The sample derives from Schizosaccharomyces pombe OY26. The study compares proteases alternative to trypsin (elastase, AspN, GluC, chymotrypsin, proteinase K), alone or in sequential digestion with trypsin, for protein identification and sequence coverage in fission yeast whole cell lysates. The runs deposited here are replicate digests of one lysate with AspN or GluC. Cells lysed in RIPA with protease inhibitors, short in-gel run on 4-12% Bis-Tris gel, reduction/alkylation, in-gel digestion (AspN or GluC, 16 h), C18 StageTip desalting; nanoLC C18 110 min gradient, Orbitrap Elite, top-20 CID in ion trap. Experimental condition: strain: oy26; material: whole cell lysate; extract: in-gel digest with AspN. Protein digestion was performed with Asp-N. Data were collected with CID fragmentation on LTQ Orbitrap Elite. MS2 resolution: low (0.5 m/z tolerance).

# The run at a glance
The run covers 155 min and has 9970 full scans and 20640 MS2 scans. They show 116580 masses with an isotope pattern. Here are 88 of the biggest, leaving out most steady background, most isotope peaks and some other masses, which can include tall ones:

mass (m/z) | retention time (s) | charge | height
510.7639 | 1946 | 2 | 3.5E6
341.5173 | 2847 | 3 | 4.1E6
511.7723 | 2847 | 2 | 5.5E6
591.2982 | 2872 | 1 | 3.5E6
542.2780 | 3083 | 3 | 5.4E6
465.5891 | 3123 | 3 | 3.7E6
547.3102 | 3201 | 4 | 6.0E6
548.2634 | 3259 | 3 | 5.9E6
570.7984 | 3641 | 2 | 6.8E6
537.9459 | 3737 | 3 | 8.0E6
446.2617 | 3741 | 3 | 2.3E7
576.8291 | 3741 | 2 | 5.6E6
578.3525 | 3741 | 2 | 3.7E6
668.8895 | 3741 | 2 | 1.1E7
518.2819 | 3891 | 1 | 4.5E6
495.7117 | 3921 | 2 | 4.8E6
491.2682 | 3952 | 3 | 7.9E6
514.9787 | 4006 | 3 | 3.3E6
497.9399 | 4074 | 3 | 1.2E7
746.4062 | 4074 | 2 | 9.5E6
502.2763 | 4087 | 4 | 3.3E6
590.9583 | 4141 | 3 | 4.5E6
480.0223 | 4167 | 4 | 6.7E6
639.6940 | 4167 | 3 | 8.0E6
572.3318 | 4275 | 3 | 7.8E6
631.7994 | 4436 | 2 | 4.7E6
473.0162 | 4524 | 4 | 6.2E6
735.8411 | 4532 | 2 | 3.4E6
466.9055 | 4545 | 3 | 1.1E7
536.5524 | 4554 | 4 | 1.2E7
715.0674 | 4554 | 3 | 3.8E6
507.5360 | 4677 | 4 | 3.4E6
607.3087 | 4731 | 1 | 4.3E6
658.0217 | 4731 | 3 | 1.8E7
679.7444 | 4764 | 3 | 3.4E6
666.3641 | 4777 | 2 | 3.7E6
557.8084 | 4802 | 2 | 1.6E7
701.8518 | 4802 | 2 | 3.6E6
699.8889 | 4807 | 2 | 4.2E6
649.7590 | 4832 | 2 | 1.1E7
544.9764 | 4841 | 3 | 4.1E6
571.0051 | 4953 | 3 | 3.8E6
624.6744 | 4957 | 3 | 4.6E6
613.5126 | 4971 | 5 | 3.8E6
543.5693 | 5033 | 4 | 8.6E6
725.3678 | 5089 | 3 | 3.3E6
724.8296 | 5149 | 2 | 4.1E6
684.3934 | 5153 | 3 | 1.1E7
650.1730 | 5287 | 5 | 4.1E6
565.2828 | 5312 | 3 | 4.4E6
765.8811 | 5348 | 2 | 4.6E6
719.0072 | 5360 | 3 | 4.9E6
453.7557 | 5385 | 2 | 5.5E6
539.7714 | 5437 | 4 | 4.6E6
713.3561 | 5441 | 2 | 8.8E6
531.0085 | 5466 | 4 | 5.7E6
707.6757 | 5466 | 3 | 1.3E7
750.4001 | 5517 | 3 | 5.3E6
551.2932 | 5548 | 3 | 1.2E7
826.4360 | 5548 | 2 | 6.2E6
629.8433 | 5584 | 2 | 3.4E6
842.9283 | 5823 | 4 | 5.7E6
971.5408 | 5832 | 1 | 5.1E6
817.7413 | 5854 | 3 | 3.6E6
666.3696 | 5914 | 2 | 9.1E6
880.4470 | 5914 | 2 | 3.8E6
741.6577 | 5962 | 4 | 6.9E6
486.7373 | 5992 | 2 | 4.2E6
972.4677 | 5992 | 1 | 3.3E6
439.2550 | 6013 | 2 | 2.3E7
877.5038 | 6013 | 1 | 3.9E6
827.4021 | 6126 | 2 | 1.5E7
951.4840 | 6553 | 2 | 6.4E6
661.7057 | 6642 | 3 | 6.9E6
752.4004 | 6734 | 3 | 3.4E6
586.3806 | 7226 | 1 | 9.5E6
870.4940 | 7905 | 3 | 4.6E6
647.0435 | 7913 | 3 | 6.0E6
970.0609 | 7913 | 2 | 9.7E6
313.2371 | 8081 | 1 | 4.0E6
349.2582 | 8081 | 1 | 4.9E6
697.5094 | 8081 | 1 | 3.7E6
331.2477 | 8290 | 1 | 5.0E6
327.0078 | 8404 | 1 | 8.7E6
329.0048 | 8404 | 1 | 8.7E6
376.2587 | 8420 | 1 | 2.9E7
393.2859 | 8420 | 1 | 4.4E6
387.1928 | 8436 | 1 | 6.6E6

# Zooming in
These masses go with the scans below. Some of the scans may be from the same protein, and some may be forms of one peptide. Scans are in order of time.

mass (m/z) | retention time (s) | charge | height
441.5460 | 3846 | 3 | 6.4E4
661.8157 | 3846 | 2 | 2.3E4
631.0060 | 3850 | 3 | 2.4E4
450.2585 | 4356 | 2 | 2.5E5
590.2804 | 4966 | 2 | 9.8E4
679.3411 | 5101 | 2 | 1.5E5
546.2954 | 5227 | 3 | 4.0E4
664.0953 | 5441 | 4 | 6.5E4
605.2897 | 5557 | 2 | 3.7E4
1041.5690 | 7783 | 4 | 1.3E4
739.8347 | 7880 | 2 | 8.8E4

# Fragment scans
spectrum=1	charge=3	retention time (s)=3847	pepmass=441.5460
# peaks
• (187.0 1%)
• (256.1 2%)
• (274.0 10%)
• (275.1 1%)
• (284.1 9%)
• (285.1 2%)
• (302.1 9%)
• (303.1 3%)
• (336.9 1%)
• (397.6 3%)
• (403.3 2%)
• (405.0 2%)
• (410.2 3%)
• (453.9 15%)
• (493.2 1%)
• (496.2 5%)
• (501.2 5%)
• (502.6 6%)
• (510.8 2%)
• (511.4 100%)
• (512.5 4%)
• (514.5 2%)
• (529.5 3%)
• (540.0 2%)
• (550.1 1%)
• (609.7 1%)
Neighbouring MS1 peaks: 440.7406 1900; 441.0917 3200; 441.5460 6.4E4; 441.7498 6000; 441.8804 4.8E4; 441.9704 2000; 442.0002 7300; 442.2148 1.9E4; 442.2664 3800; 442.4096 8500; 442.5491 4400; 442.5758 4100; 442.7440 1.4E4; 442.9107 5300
Proposed peptides: {"DWDSFRNVQR": 0.99}
From: Protein transport protein sec24 (sec24, Q9UUI5)
Peak assignments: 274.0: a2 or y6^3, 284.1: b2-H2O, 302.1: b2, 403.3: y9^3, 410.2: y6^2, 453.9: y7^2, 511.4: y8^2

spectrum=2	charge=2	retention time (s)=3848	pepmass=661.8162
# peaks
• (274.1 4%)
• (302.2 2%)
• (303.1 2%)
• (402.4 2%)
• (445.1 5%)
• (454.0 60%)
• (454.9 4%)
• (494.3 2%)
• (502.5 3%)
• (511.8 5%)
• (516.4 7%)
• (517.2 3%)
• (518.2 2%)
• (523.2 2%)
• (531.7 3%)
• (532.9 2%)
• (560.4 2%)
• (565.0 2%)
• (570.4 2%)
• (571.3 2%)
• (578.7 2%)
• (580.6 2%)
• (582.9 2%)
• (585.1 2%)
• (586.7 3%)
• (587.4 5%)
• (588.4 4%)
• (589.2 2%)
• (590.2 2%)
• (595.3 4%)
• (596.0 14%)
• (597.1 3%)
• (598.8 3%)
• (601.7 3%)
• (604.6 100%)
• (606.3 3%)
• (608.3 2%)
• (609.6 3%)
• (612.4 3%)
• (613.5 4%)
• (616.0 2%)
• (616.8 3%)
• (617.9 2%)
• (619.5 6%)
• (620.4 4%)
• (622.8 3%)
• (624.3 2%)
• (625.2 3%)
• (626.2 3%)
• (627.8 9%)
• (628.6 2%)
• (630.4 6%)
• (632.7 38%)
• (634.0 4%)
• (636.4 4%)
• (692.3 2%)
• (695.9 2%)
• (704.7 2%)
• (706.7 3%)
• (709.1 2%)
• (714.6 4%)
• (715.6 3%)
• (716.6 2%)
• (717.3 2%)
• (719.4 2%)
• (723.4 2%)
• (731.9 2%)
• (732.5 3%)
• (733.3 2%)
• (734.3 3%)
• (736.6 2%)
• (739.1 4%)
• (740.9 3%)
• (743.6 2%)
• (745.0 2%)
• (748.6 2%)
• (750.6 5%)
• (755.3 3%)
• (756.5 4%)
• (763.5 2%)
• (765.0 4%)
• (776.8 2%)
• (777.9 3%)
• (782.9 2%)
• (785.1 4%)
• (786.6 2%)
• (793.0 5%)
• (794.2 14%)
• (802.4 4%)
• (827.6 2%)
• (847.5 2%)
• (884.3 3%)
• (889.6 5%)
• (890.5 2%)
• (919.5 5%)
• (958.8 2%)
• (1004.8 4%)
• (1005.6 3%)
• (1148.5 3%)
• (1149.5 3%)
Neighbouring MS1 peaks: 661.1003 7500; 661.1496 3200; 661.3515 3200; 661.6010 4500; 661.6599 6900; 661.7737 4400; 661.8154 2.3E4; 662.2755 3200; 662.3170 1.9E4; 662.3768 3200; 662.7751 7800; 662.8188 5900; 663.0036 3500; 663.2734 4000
Proposed peptides: {"DWDSFRNVQR": 0.99}
From: Protein transport protein sec24 (sec24, Q9UUI5)
Peak assignments: 274.1: a2, 302.2: b2, 454.0: y7^2, 516.4: y4, 517.2: y4 M+1, 604.6: y9^2, 1148.5: b9, 1149.5: b9 M+1

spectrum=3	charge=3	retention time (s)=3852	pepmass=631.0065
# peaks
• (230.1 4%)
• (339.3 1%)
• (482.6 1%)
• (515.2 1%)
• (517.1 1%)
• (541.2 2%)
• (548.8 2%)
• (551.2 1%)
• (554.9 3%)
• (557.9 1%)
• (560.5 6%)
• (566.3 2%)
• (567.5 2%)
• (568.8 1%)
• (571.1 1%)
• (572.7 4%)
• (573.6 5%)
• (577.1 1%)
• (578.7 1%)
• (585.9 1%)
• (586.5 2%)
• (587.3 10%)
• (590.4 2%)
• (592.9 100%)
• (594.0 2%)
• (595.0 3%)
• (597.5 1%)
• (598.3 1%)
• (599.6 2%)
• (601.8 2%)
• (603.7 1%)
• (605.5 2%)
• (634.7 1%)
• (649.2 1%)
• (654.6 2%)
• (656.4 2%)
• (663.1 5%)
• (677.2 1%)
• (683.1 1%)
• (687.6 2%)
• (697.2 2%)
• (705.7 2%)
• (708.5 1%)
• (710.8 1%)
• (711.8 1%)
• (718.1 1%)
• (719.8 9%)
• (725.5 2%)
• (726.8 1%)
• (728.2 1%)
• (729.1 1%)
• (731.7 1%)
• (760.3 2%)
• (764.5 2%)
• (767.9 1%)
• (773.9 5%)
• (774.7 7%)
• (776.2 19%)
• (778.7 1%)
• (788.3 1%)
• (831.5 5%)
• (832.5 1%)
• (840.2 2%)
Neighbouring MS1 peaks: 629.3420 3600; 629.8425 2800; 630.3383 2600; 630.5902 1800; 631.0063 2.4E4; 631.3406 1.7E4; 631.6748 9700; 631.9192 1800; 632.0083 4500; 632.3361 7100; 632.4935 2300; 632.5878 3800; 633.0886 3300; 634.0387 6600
Proposed peptides: {"DPKLLGTNRESSLLHPN": 0.99}
From: Protein transport protein sec24 (sec24, Q9UUI5)
Peak assignments: 230.1: y2, 560.5: y15^3, 587.3: b16^3 or y16-NH3^3, 592.9: y16^3, 663.1: y12^2, 719.8: y13^2, 776.2: y14^2

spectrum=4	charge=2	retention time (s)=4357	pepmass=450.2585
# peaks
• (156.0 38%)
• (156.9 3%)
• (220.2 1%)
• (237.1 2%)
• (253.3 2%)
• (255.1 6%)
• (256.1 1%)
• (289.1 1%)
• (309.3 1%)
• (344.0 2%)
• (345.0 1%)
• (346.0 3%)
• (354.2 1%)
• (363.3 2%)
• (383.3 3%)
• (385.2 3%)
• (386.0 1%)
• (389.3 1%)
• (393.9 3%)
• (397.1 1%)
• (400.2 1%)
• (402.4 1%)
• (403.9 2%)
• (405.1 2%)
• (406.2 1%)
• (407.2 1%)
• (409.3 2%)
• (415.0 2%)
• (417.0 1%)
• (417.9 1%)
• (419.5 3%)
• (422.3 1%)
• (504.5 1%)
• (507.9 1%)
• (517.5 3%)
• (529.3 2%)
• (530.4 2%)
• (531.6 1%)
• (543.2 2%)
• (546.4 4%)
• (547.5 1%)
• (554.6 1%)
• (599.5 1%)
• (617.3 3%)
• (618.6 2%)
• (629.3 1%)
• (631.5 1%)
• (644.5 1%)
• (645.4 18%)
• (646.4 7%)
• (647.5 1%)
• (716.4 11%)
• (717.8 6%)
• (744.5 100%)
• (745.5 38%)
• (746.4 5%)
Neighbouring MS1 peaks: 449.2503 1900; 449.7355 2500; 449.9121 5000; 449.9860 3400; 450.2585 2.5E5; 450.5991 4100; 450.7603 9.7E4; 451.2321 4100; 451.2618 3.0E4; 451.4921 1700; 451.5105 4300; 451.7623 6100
Proposed peptides: {"[Acetyl]-ALRYVVH": 0.99}
From: Zinc-type alcohol dehydrogenase-like protein C1773.06c (SPBC1773.06c, O94564)
Peak assignments: 156.0: y1, 237.1: y2-H2O, 255.1: y2, 383.3: b3, 393.9: y6^2, 546.4: b4, 547.5: b4 M+1, 617.3: a5, 645.4: b5, 646.4: b5 M+1, 716.4: a6, 744.5: b6, 745.5: b6 M+1

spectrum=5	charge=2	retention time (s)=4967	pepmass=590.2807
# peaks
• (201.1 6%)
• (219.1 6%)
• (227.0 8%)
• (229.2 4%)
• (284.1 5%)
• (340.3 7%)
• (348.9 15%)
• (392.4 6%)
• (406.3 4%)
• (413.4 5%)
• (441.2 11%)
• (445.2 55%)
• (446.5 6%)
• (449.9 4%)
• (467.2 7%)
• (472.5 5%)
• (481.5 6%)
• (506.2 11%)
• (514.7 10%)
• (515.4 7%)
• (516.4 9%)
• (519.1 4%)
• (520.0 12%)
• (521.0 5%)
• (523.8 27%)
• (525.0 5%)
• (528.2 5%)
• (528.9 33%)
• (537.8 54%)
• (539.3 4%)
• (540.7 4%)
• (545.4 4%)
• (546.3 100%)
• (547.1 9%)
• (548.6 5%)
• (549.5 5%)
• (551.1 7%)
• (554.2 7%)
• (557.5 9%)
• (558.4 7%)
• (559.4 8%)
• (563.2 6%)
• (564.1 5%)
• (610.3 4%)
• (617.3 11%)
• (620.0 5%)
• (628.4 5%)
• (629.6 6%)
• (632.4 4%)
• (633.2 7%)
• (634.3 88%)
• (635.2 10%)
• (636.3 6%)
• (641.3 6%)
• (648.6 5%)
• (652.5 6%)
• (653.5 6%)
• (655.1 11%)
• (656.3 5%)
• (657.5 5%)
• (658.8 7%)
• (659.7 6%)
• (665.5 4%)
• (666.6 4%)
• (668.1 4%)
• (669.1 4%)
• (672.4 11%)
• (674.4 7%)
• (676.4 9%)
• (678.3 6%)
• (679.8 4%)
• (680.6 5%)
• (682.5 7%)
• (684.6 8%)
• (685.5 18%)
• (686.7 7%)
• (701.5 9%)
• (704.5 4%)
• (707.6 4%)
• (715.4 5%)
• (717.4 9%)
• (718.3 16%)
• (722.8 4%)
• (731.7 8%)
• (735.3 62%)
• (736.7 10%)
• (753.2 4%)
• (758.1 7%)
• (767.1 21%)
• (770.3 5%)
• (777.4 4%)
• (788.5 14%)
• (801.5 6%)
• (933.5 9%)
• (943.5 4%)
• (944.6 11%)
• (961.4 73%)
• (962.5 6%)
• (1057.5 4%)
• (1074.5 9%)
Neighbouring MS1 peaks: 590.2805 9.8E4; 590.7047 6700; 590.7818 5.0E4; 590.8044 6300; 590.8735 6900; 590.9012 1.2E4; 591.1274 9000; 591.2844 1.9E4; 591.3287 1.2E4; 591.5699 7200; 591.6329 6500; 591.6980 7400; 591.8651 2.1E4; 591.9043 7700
Proposed peptides: {"DLYNQTPEIS": 0.99}
From: Protein transport protein sec24 (sec24, Q9UUI5)
Peak assignments: 219.1: y2, 229.2: b2, 445.2: y4, 506.2: b4, 546.3: y5, 547.1: y5 M+1, 617.3: b5-NH3, 634.3: b5, 635.2: b5 M+1, 674.4: y6, 717.4: b6-H2O, 718.3: b6-NH3, 735.3: b6, 788.5: y7, 933.5: y8-H2O or a8, 943.5: b8-H2O, 961.4: b8, 962.5: b8 M+1, 1057.5: b9-NH3, 1074.5: b9

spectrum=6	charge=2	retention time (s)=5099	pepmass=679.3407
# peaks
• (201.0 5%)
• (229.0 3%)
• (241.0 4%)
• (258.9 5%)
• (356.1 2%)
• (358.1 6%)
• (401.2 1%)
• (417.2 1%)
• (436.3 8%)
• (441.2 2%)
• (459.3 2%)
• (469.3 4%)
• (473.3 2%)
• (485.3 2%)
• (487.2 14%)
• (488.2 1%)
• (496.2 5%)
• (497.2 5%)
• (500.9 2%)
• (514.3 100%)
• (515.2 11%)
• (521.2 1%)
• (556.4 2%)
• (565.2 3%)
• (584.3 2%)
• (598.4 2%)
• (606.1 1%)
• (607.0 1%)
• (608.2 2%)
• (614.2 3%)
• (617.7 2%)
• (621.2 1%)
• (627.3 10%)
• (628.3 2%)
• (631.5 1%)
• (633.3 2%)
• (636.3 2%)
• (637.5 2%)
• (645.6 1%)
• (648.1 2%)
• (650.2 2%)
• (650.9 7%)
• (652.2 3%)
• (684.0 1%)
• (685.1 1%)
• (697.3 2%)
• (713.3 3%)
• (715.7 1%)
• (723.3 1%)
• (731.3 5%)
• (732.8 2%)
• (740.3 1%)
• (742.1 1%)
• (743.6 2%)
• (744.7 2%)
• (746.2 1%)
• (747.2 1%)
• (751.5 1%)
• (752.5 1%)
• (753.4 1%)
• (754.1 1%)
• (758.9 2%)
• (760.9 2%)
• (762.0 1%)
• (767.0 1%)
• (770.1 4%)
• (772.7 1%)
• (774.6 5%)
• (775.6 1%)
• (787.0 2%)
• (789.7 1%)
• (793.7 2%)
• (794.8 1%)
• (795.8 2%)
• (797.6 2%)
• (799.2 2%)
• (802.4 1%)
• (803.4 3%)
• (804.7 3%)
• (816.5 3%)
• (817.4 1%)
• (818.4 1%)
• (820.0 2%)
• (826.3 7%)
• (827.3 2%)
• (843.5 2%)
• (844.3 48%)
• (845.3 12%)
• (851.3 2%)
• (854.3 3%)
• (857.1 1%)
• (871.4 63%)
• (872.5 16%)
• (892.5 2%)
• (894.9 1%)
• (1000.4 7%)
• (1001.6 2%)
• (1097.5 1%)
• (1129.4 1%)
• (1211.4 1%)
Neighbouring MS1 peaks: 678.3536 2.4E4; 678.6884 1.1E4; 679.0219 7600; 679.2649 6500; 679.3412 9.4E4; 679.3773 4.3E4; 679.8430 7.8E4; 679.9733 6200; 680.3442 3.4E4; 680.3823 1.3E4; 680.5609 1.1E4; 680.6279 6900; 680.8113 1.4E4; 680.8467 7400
Proposed peptides: {"DLEEPFLPRNQ": 0.99}
From: Protein transport protein sec24 (sec24, Q9UUI5)
Peak assignments: 201.0: a2, 229.0: b2, 358.1: b3, 436.3: y7^2, 487.2: b4, 488.2: b4 M+1, 496.2: y4-H2O, 497.2: y4-NH3, 500.9: y8^2, 514.3: y4, 515.2: y4 M+1, 565.2: y9^2, 584.3: b5, 627.3: y5, 628.3: y5 M+1, 713.3: b6-H2O, 731.3: b6, 816.5: a7, 826.3: b7-H2O, 827.3: b7-H2O M+1, 844.3: b7, 845.3: b7 M+1, 871.4: y7, 872.5: y7 M+1, 1000.4: y8, 1001.6: y8 M+1

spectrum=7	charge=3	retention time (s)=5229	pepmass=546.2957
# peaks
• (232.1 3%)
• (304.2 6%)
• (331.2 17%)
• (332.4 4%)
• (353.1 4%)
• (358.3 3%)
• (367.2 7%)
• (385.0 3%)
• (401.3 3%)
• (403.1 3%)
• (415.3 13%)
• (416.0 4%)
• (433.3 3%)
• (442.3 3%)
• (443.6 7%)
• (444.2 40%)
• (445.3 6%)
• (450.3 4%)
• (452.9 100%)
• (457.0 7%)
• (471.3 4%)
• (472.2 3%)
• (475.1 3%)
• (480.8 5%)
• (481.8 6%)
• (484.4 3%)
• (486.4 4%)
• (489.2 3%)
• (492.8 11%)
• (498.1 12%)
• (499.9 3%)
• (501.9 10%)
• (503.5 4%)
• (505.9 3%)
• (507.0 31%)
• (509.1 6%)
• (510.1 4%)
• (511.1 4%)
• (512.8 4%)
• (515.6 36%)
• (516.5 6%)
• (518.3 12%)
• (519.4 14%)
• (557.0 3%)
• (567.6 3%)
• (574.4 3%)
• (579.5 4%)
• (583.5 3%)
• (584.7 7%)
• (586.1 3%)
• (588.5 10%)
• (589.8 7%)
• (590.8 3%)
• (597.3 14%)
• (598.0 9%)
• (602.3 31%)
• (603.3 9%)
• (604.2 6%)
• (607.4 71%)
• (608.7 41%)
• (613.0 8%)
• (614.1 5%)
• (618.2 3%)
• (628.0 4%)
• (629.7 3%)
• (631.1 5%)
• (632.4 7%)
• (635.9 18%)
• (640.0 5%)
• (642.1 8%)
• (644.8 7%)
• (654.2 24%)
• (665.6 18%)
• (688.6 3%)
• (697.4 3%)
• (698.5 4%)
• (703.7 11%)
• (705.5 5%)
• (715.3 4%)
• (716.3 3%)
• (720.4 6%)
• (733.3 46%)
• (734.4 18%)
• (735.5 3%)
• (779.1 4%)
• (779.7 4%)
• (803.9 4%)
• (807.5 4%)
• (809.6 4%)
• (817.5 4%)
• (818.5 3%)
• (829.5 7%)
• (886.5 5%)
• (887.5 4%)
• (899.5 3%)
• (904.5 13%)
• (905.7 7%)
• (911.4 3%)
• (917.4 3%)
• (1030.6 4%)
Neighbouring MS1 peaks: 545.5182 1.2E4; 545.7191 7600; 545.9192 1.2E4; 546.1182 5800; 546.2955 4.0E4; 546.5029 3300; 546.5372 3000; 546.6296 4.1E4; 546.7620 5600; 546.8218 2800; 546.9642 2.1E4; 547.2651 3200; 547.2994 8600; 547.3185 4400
Proposed peptides: {"DKGSTIMPSLYLVRG": 0.99}
From: Protein transport protein sec24 (sec24, Q9UUI5)
Peak assignments: 232.1: y2, 331.2: y3, 444.2: y4, 445.3: y4 M+1, 452.9: y8^2, 489.2: b5, 507.0: b10-H2O^2, 515.6: b10^2, 518.3: y9^2, 588.5: b11-H2O^2, 597.3: b11^2, 602.3: b6, 603.3: b6 M+1, 607.4: y5, 654.2: b12^2, 697.4: y13^2, 703.7: b13^2, 720.4: y6, 733.3: b7, 734.4: b7 M+1, 807.5: y7, 904.5: y8, 905.7: y8 M+1, 917.4: b9, 1030.6: b10

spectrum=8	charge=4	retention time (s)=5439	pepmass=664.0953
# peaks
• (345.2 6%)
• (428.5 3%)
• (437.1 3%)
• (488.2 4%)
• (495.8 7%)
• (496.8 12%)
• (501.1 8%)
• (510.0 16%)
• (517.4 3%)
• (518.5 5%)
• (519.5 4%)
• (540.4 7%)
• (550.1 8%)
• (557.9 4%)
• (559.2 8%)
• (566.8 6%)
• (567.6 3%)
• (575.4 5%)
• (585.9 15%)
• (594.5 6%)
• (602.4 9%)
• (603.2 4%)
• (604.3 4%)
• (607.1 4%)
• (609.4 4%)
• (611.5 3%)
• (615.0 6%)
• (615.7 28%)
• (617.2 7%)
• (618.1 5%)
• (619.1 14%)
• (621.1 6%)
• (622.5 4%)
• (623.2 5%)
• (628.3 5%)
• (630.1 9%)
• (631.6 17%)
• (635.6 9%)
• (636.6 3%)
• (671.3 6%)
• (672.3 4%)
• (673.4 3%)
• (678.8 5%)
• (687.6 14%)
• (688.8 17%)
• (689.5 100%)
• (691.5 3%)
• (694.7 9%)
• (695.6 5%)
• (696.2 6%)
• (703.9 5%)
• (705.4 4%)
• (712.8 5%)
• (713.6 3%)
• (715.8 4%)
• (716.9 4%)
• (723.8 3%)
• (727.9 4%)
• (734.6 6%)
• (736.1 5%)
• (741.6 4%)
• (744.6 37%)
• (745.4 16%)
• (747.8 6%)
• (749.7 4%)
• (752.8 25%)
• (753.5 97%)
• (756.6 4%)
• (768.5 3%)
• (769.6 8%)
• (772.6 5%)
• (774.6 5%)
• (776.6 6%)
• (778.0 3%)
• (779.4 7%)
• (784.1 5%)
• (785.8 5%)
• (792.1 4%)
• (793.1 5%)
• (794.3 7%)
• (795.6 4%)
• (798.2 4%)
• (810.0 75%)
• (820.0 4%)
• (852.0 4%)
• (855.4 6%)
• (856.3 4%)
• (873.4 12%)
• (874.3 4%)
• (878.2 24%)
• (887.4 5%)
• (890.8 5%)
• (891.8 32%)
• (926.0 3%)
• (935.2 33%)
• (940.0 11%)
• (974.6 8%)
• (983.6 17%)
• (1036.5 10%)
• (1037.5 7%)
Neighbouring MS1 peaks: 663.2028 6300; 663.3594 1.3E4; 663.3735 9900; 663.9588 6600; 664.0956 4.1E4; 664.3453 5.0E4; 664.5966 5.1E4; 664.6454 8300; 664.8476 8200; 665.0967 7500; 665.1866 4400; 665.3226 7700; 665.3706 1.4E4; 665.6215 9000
Proposed peptides: {"DRSENSPSYLQFLQTLKEKVRD": 0.99}
From: Protein transport protein sec24 (sec24, Q9UUI5)
Peak assignments: 488.2: b4, 517.4: y4, 602.4: b5, 603.2: b5 M+1, 615.7: y10^2, 688.8: y11^2, 769.6: b13^2, 774.6: y6, 873.4: b8, 874.3: b8 M+1, 1036.5: b9, 1037.5: b9 M+1

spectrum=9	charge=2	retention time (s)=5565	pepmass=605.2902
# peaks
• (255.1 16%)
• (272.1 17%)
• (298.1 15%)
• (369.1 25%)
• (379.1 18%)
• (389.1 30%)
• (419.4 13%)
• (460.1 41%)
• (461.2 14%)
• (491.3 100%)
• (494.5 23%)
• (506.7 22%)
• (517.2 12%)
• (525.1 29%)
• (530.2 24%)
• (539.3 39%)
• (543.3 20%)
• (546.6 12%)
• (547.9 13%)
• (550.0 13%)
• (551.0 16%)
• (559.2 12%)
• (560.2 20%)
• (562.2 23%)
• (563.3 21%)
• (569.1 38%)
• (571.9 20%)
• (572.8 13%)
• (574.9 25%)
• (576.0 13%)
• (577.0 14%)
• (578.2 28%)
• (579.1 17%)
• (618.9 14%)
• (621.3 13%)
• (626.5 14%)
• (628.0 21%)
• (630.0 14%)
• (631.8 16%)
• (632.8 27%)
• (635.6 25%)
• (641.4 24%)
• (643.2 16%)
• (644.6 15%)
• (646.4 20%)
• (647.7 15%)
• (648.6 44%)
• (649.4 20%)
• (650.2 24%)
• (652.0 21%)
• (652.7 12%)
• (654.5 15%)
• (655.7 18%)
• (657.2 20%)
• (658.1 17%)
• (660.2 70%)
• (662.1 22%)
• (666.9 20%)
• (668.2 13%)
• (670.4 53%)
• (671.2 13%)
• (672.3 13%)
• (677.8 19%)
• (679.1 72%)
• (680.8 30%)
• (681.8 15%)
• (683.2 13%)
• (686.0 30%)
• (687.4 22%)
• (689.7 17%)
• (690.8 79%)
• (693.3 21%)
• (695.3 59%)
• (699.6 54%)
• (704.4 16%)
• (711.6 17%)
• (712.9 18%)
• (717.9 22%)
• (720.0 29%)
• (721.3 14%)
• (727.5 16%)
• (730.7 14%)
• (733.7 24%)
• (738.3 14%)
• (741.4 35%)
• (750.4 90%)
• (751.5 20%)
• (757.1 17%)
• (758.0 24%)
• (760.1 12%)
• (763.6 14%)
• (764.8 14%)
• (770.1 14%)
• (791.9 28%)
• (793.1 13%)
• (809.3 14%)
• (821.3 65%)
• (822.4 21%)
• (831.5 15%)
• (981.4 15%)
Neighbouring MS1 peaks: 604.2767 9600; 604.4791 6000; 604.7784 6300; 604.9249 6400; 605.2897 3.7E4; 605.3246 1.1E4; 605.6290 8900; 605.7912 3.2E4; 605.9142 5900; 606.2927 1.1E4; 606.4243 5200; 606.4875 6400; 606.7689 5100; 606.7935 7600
Proposed peptides: {"DLC[Carbamidomethyl]AFPSFPR": 0.99}
From: Protein transport protein sec24 (sec24, Q9UUI5)
Peak assignments: 272.1: y2, 389.1: b3, 419.4: y3, 460.1: b4, 461.2: b4 M+1, 491.3: y8^2, 704.4: b6, 750.4: y6, 751.5: y6 M+1, 821.3: y7, 822.4: y7 M+1, 981.4: y8

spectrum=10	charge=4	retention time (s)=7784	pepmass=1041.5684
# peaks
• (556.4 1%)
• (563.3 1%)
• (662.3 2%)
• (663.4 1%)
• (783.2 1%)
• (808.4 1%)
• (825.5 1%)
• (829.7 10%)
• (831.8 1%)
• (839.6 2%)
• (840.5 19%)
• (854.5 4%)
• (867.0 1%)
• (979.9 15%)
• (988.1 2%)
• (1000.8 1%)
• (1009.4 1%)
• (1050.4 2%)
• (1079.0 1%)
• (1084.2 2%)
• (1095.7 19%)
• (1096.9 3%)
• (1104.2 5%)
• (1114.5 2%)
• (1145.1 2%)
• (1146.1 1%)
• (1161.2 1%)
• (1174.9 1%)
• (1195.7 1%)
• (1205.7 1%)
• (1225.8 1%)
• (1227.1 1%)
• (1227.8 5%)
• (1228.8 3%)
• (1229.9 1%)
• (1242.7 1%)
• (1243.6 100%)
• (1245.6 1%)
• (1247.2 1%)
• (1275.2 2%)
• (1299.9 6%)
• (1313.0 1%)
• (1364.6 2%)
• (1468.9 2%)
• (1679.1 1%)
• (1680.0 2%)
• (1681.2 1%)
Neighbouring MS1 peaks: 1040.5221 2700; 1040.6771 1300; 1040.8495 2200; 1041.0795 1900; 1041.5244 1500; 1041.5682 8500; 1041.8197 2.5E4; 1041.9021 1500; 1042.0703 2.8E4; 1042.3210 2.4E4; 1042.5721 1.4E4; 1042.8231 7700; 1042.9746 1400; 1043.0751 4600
Proposed peptides: {"DLIITKGLYPLPLQLPVVPGSDGAGIIEKVGEDVEGFEKG": 0.90}
From: Zinc-type alcohol dehydrogenase-like protein C1773.06c (SPBC1773.06c, O94564)
Peak assignments: 854.5: b8, 979.9: y29^3, 1095.7: y22^2, 1104.2: y32^3, 1145.1: y23^2, 1227.8: b11, 1228.8: b11 M+1, 1243.6: y25^2, 1299.9: y26^2

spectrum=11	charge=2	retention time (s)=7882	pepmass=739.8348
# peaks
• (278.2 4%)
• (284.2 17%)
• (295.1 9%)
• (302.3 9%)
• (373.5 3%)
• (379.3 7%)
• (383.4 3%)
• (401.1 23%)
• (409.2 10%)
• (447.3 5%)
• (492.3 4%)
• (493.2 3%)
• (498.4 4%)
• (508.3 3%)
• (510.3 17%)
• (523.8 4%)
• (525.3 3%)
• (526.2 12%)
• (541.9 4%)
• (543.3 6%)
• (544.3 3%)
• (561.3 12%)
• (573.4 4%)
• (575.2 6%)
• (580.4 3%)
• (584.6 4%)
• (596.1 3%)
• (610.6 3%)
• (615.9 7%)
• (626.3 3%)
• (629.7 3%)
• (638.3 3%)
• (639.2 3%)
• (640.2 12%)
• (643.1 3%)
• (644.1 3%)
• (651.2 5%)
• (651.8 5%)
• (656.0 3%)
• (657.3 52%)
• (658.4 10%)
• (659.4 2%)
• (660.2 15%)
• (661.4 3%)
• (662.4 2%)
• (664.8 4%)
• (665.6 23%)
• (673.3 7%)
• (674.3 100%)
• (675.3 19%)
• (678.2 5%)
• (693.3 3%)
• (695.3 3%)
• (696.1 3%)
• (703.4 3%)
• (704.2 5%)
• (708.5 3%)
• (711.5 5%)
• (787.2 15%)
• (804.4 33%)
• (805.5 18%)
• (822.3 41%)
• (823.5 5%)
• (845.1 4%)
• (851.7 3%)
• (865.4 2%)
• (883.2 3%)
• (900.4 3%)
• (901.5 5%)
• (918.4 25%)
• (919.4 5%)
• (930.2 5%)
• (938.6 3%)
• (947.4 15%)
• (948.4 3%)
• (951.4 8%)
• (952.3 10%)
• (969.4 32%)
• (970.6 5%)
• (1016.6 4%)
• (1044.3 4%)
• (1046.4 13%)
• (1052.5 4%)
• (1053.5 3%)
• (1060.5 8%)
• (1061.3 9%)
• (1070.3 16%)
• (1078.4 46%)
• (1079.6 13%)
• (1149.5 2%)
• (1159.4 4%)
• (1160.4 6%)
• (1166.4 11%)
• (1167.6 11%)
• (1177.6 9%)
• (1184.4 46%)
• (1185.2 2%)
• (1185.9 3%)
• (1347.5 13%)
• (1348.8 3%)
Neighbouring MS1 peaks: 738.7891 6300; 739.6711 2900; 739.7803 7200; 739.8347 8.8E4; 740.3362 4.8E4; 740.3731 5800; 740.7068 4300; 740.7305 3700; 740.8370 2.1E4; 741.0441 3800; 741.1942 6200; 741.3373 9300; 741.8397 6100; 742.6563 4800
Proposed peptides: {"DSVVC[Carbamidomethyl]NFFTNYL": 0.99}
From: Zinc-type alcohol dehydrogenase-like protein C1773.06c (SPBC1773.06c, O94564)
Peak assignments: 284.2: b3-H2O, 295.1: y2, 302.3: b3, 401.1: b4, 409.2: y3, 492.3: y4-H2O, 510.3: y4, 543.3: b5-H2O, 561.3: b5, 639.2: y5-H2O, 640.2: y5-NH3, 657.3: y5, 658.4: y5 M+1, 787.2: y6-NH3, 804.4: y6, 805.5: y6 M+1, 822.3: b7, 823.5: b7 M+1, 900.4: y7-H2O, 918.4: y7, 919.4: y7 M+1, 951.4: b8-H2O, 952.3: b8-NH3, 969.4: b8, 1052.5: b9-H2O, 1060.5: y8-H2O, 1061.3: y8-NH3, 1070.3: b9, 1078.4: y8, 1079.6: y8 M+1, 1160.4: y9-NH3, 1166.4: b10-H2O, 1177.6: y9, 1184.4: b10, 1185.2: b10 M+1, 1347.5: b11

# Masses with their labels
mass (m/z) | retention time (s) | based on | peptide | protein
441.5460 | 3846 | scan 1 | DWDSFRNVQR | sec24
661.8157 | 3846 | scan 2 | DWDSFRNVQR | sec24
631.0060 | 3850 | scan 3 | DPKLLGTNRESSLLHPN | sec24
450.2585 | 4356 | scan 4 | [Acetyl]-ALRYVVH | SPBC1773.06c
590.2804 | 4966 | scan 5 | DLYNQTPEIS | sec24
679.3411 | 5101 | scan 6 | DLEEPFLPRNQ | sec24
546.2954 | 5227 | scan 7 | DKGSTIMPSLYLVRG | sec24
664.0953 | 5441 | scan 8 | DRSENSPSYLQFLQTLKEKVRD | sec24
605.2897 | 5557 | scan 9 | DLC[Carbamidomethyl]AFPSFPR | sec24
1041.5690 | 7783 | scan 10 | DLIITKGLYPLPLQLPVVPGSDGAGIIEKVGEDVEGFEKG | SPBC1773.06c
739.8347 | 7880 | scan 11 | DSVVC[Carbamidomethyl]NFFTNYL | SPBC1773.06c

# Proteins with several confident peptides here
- Scans 1, 2, 3, 5, 6, 7, 8 and 9: 7 peptides of Protein transport protein sec24 (sec24, Q9UUI5). These scans cover residues 168-177, 292-301, 399-409, 481-497, 599-608, 874-888 and 905-926 of its 926 residues.
- Scans 4, 10 and 11: 3 peptides of Zinc-type alcohol dehydrogenase-like protein C1773.06c (SPBC1773.06c, O94564). These scans cover residues 2-8 and 46-97 of its 346 residues.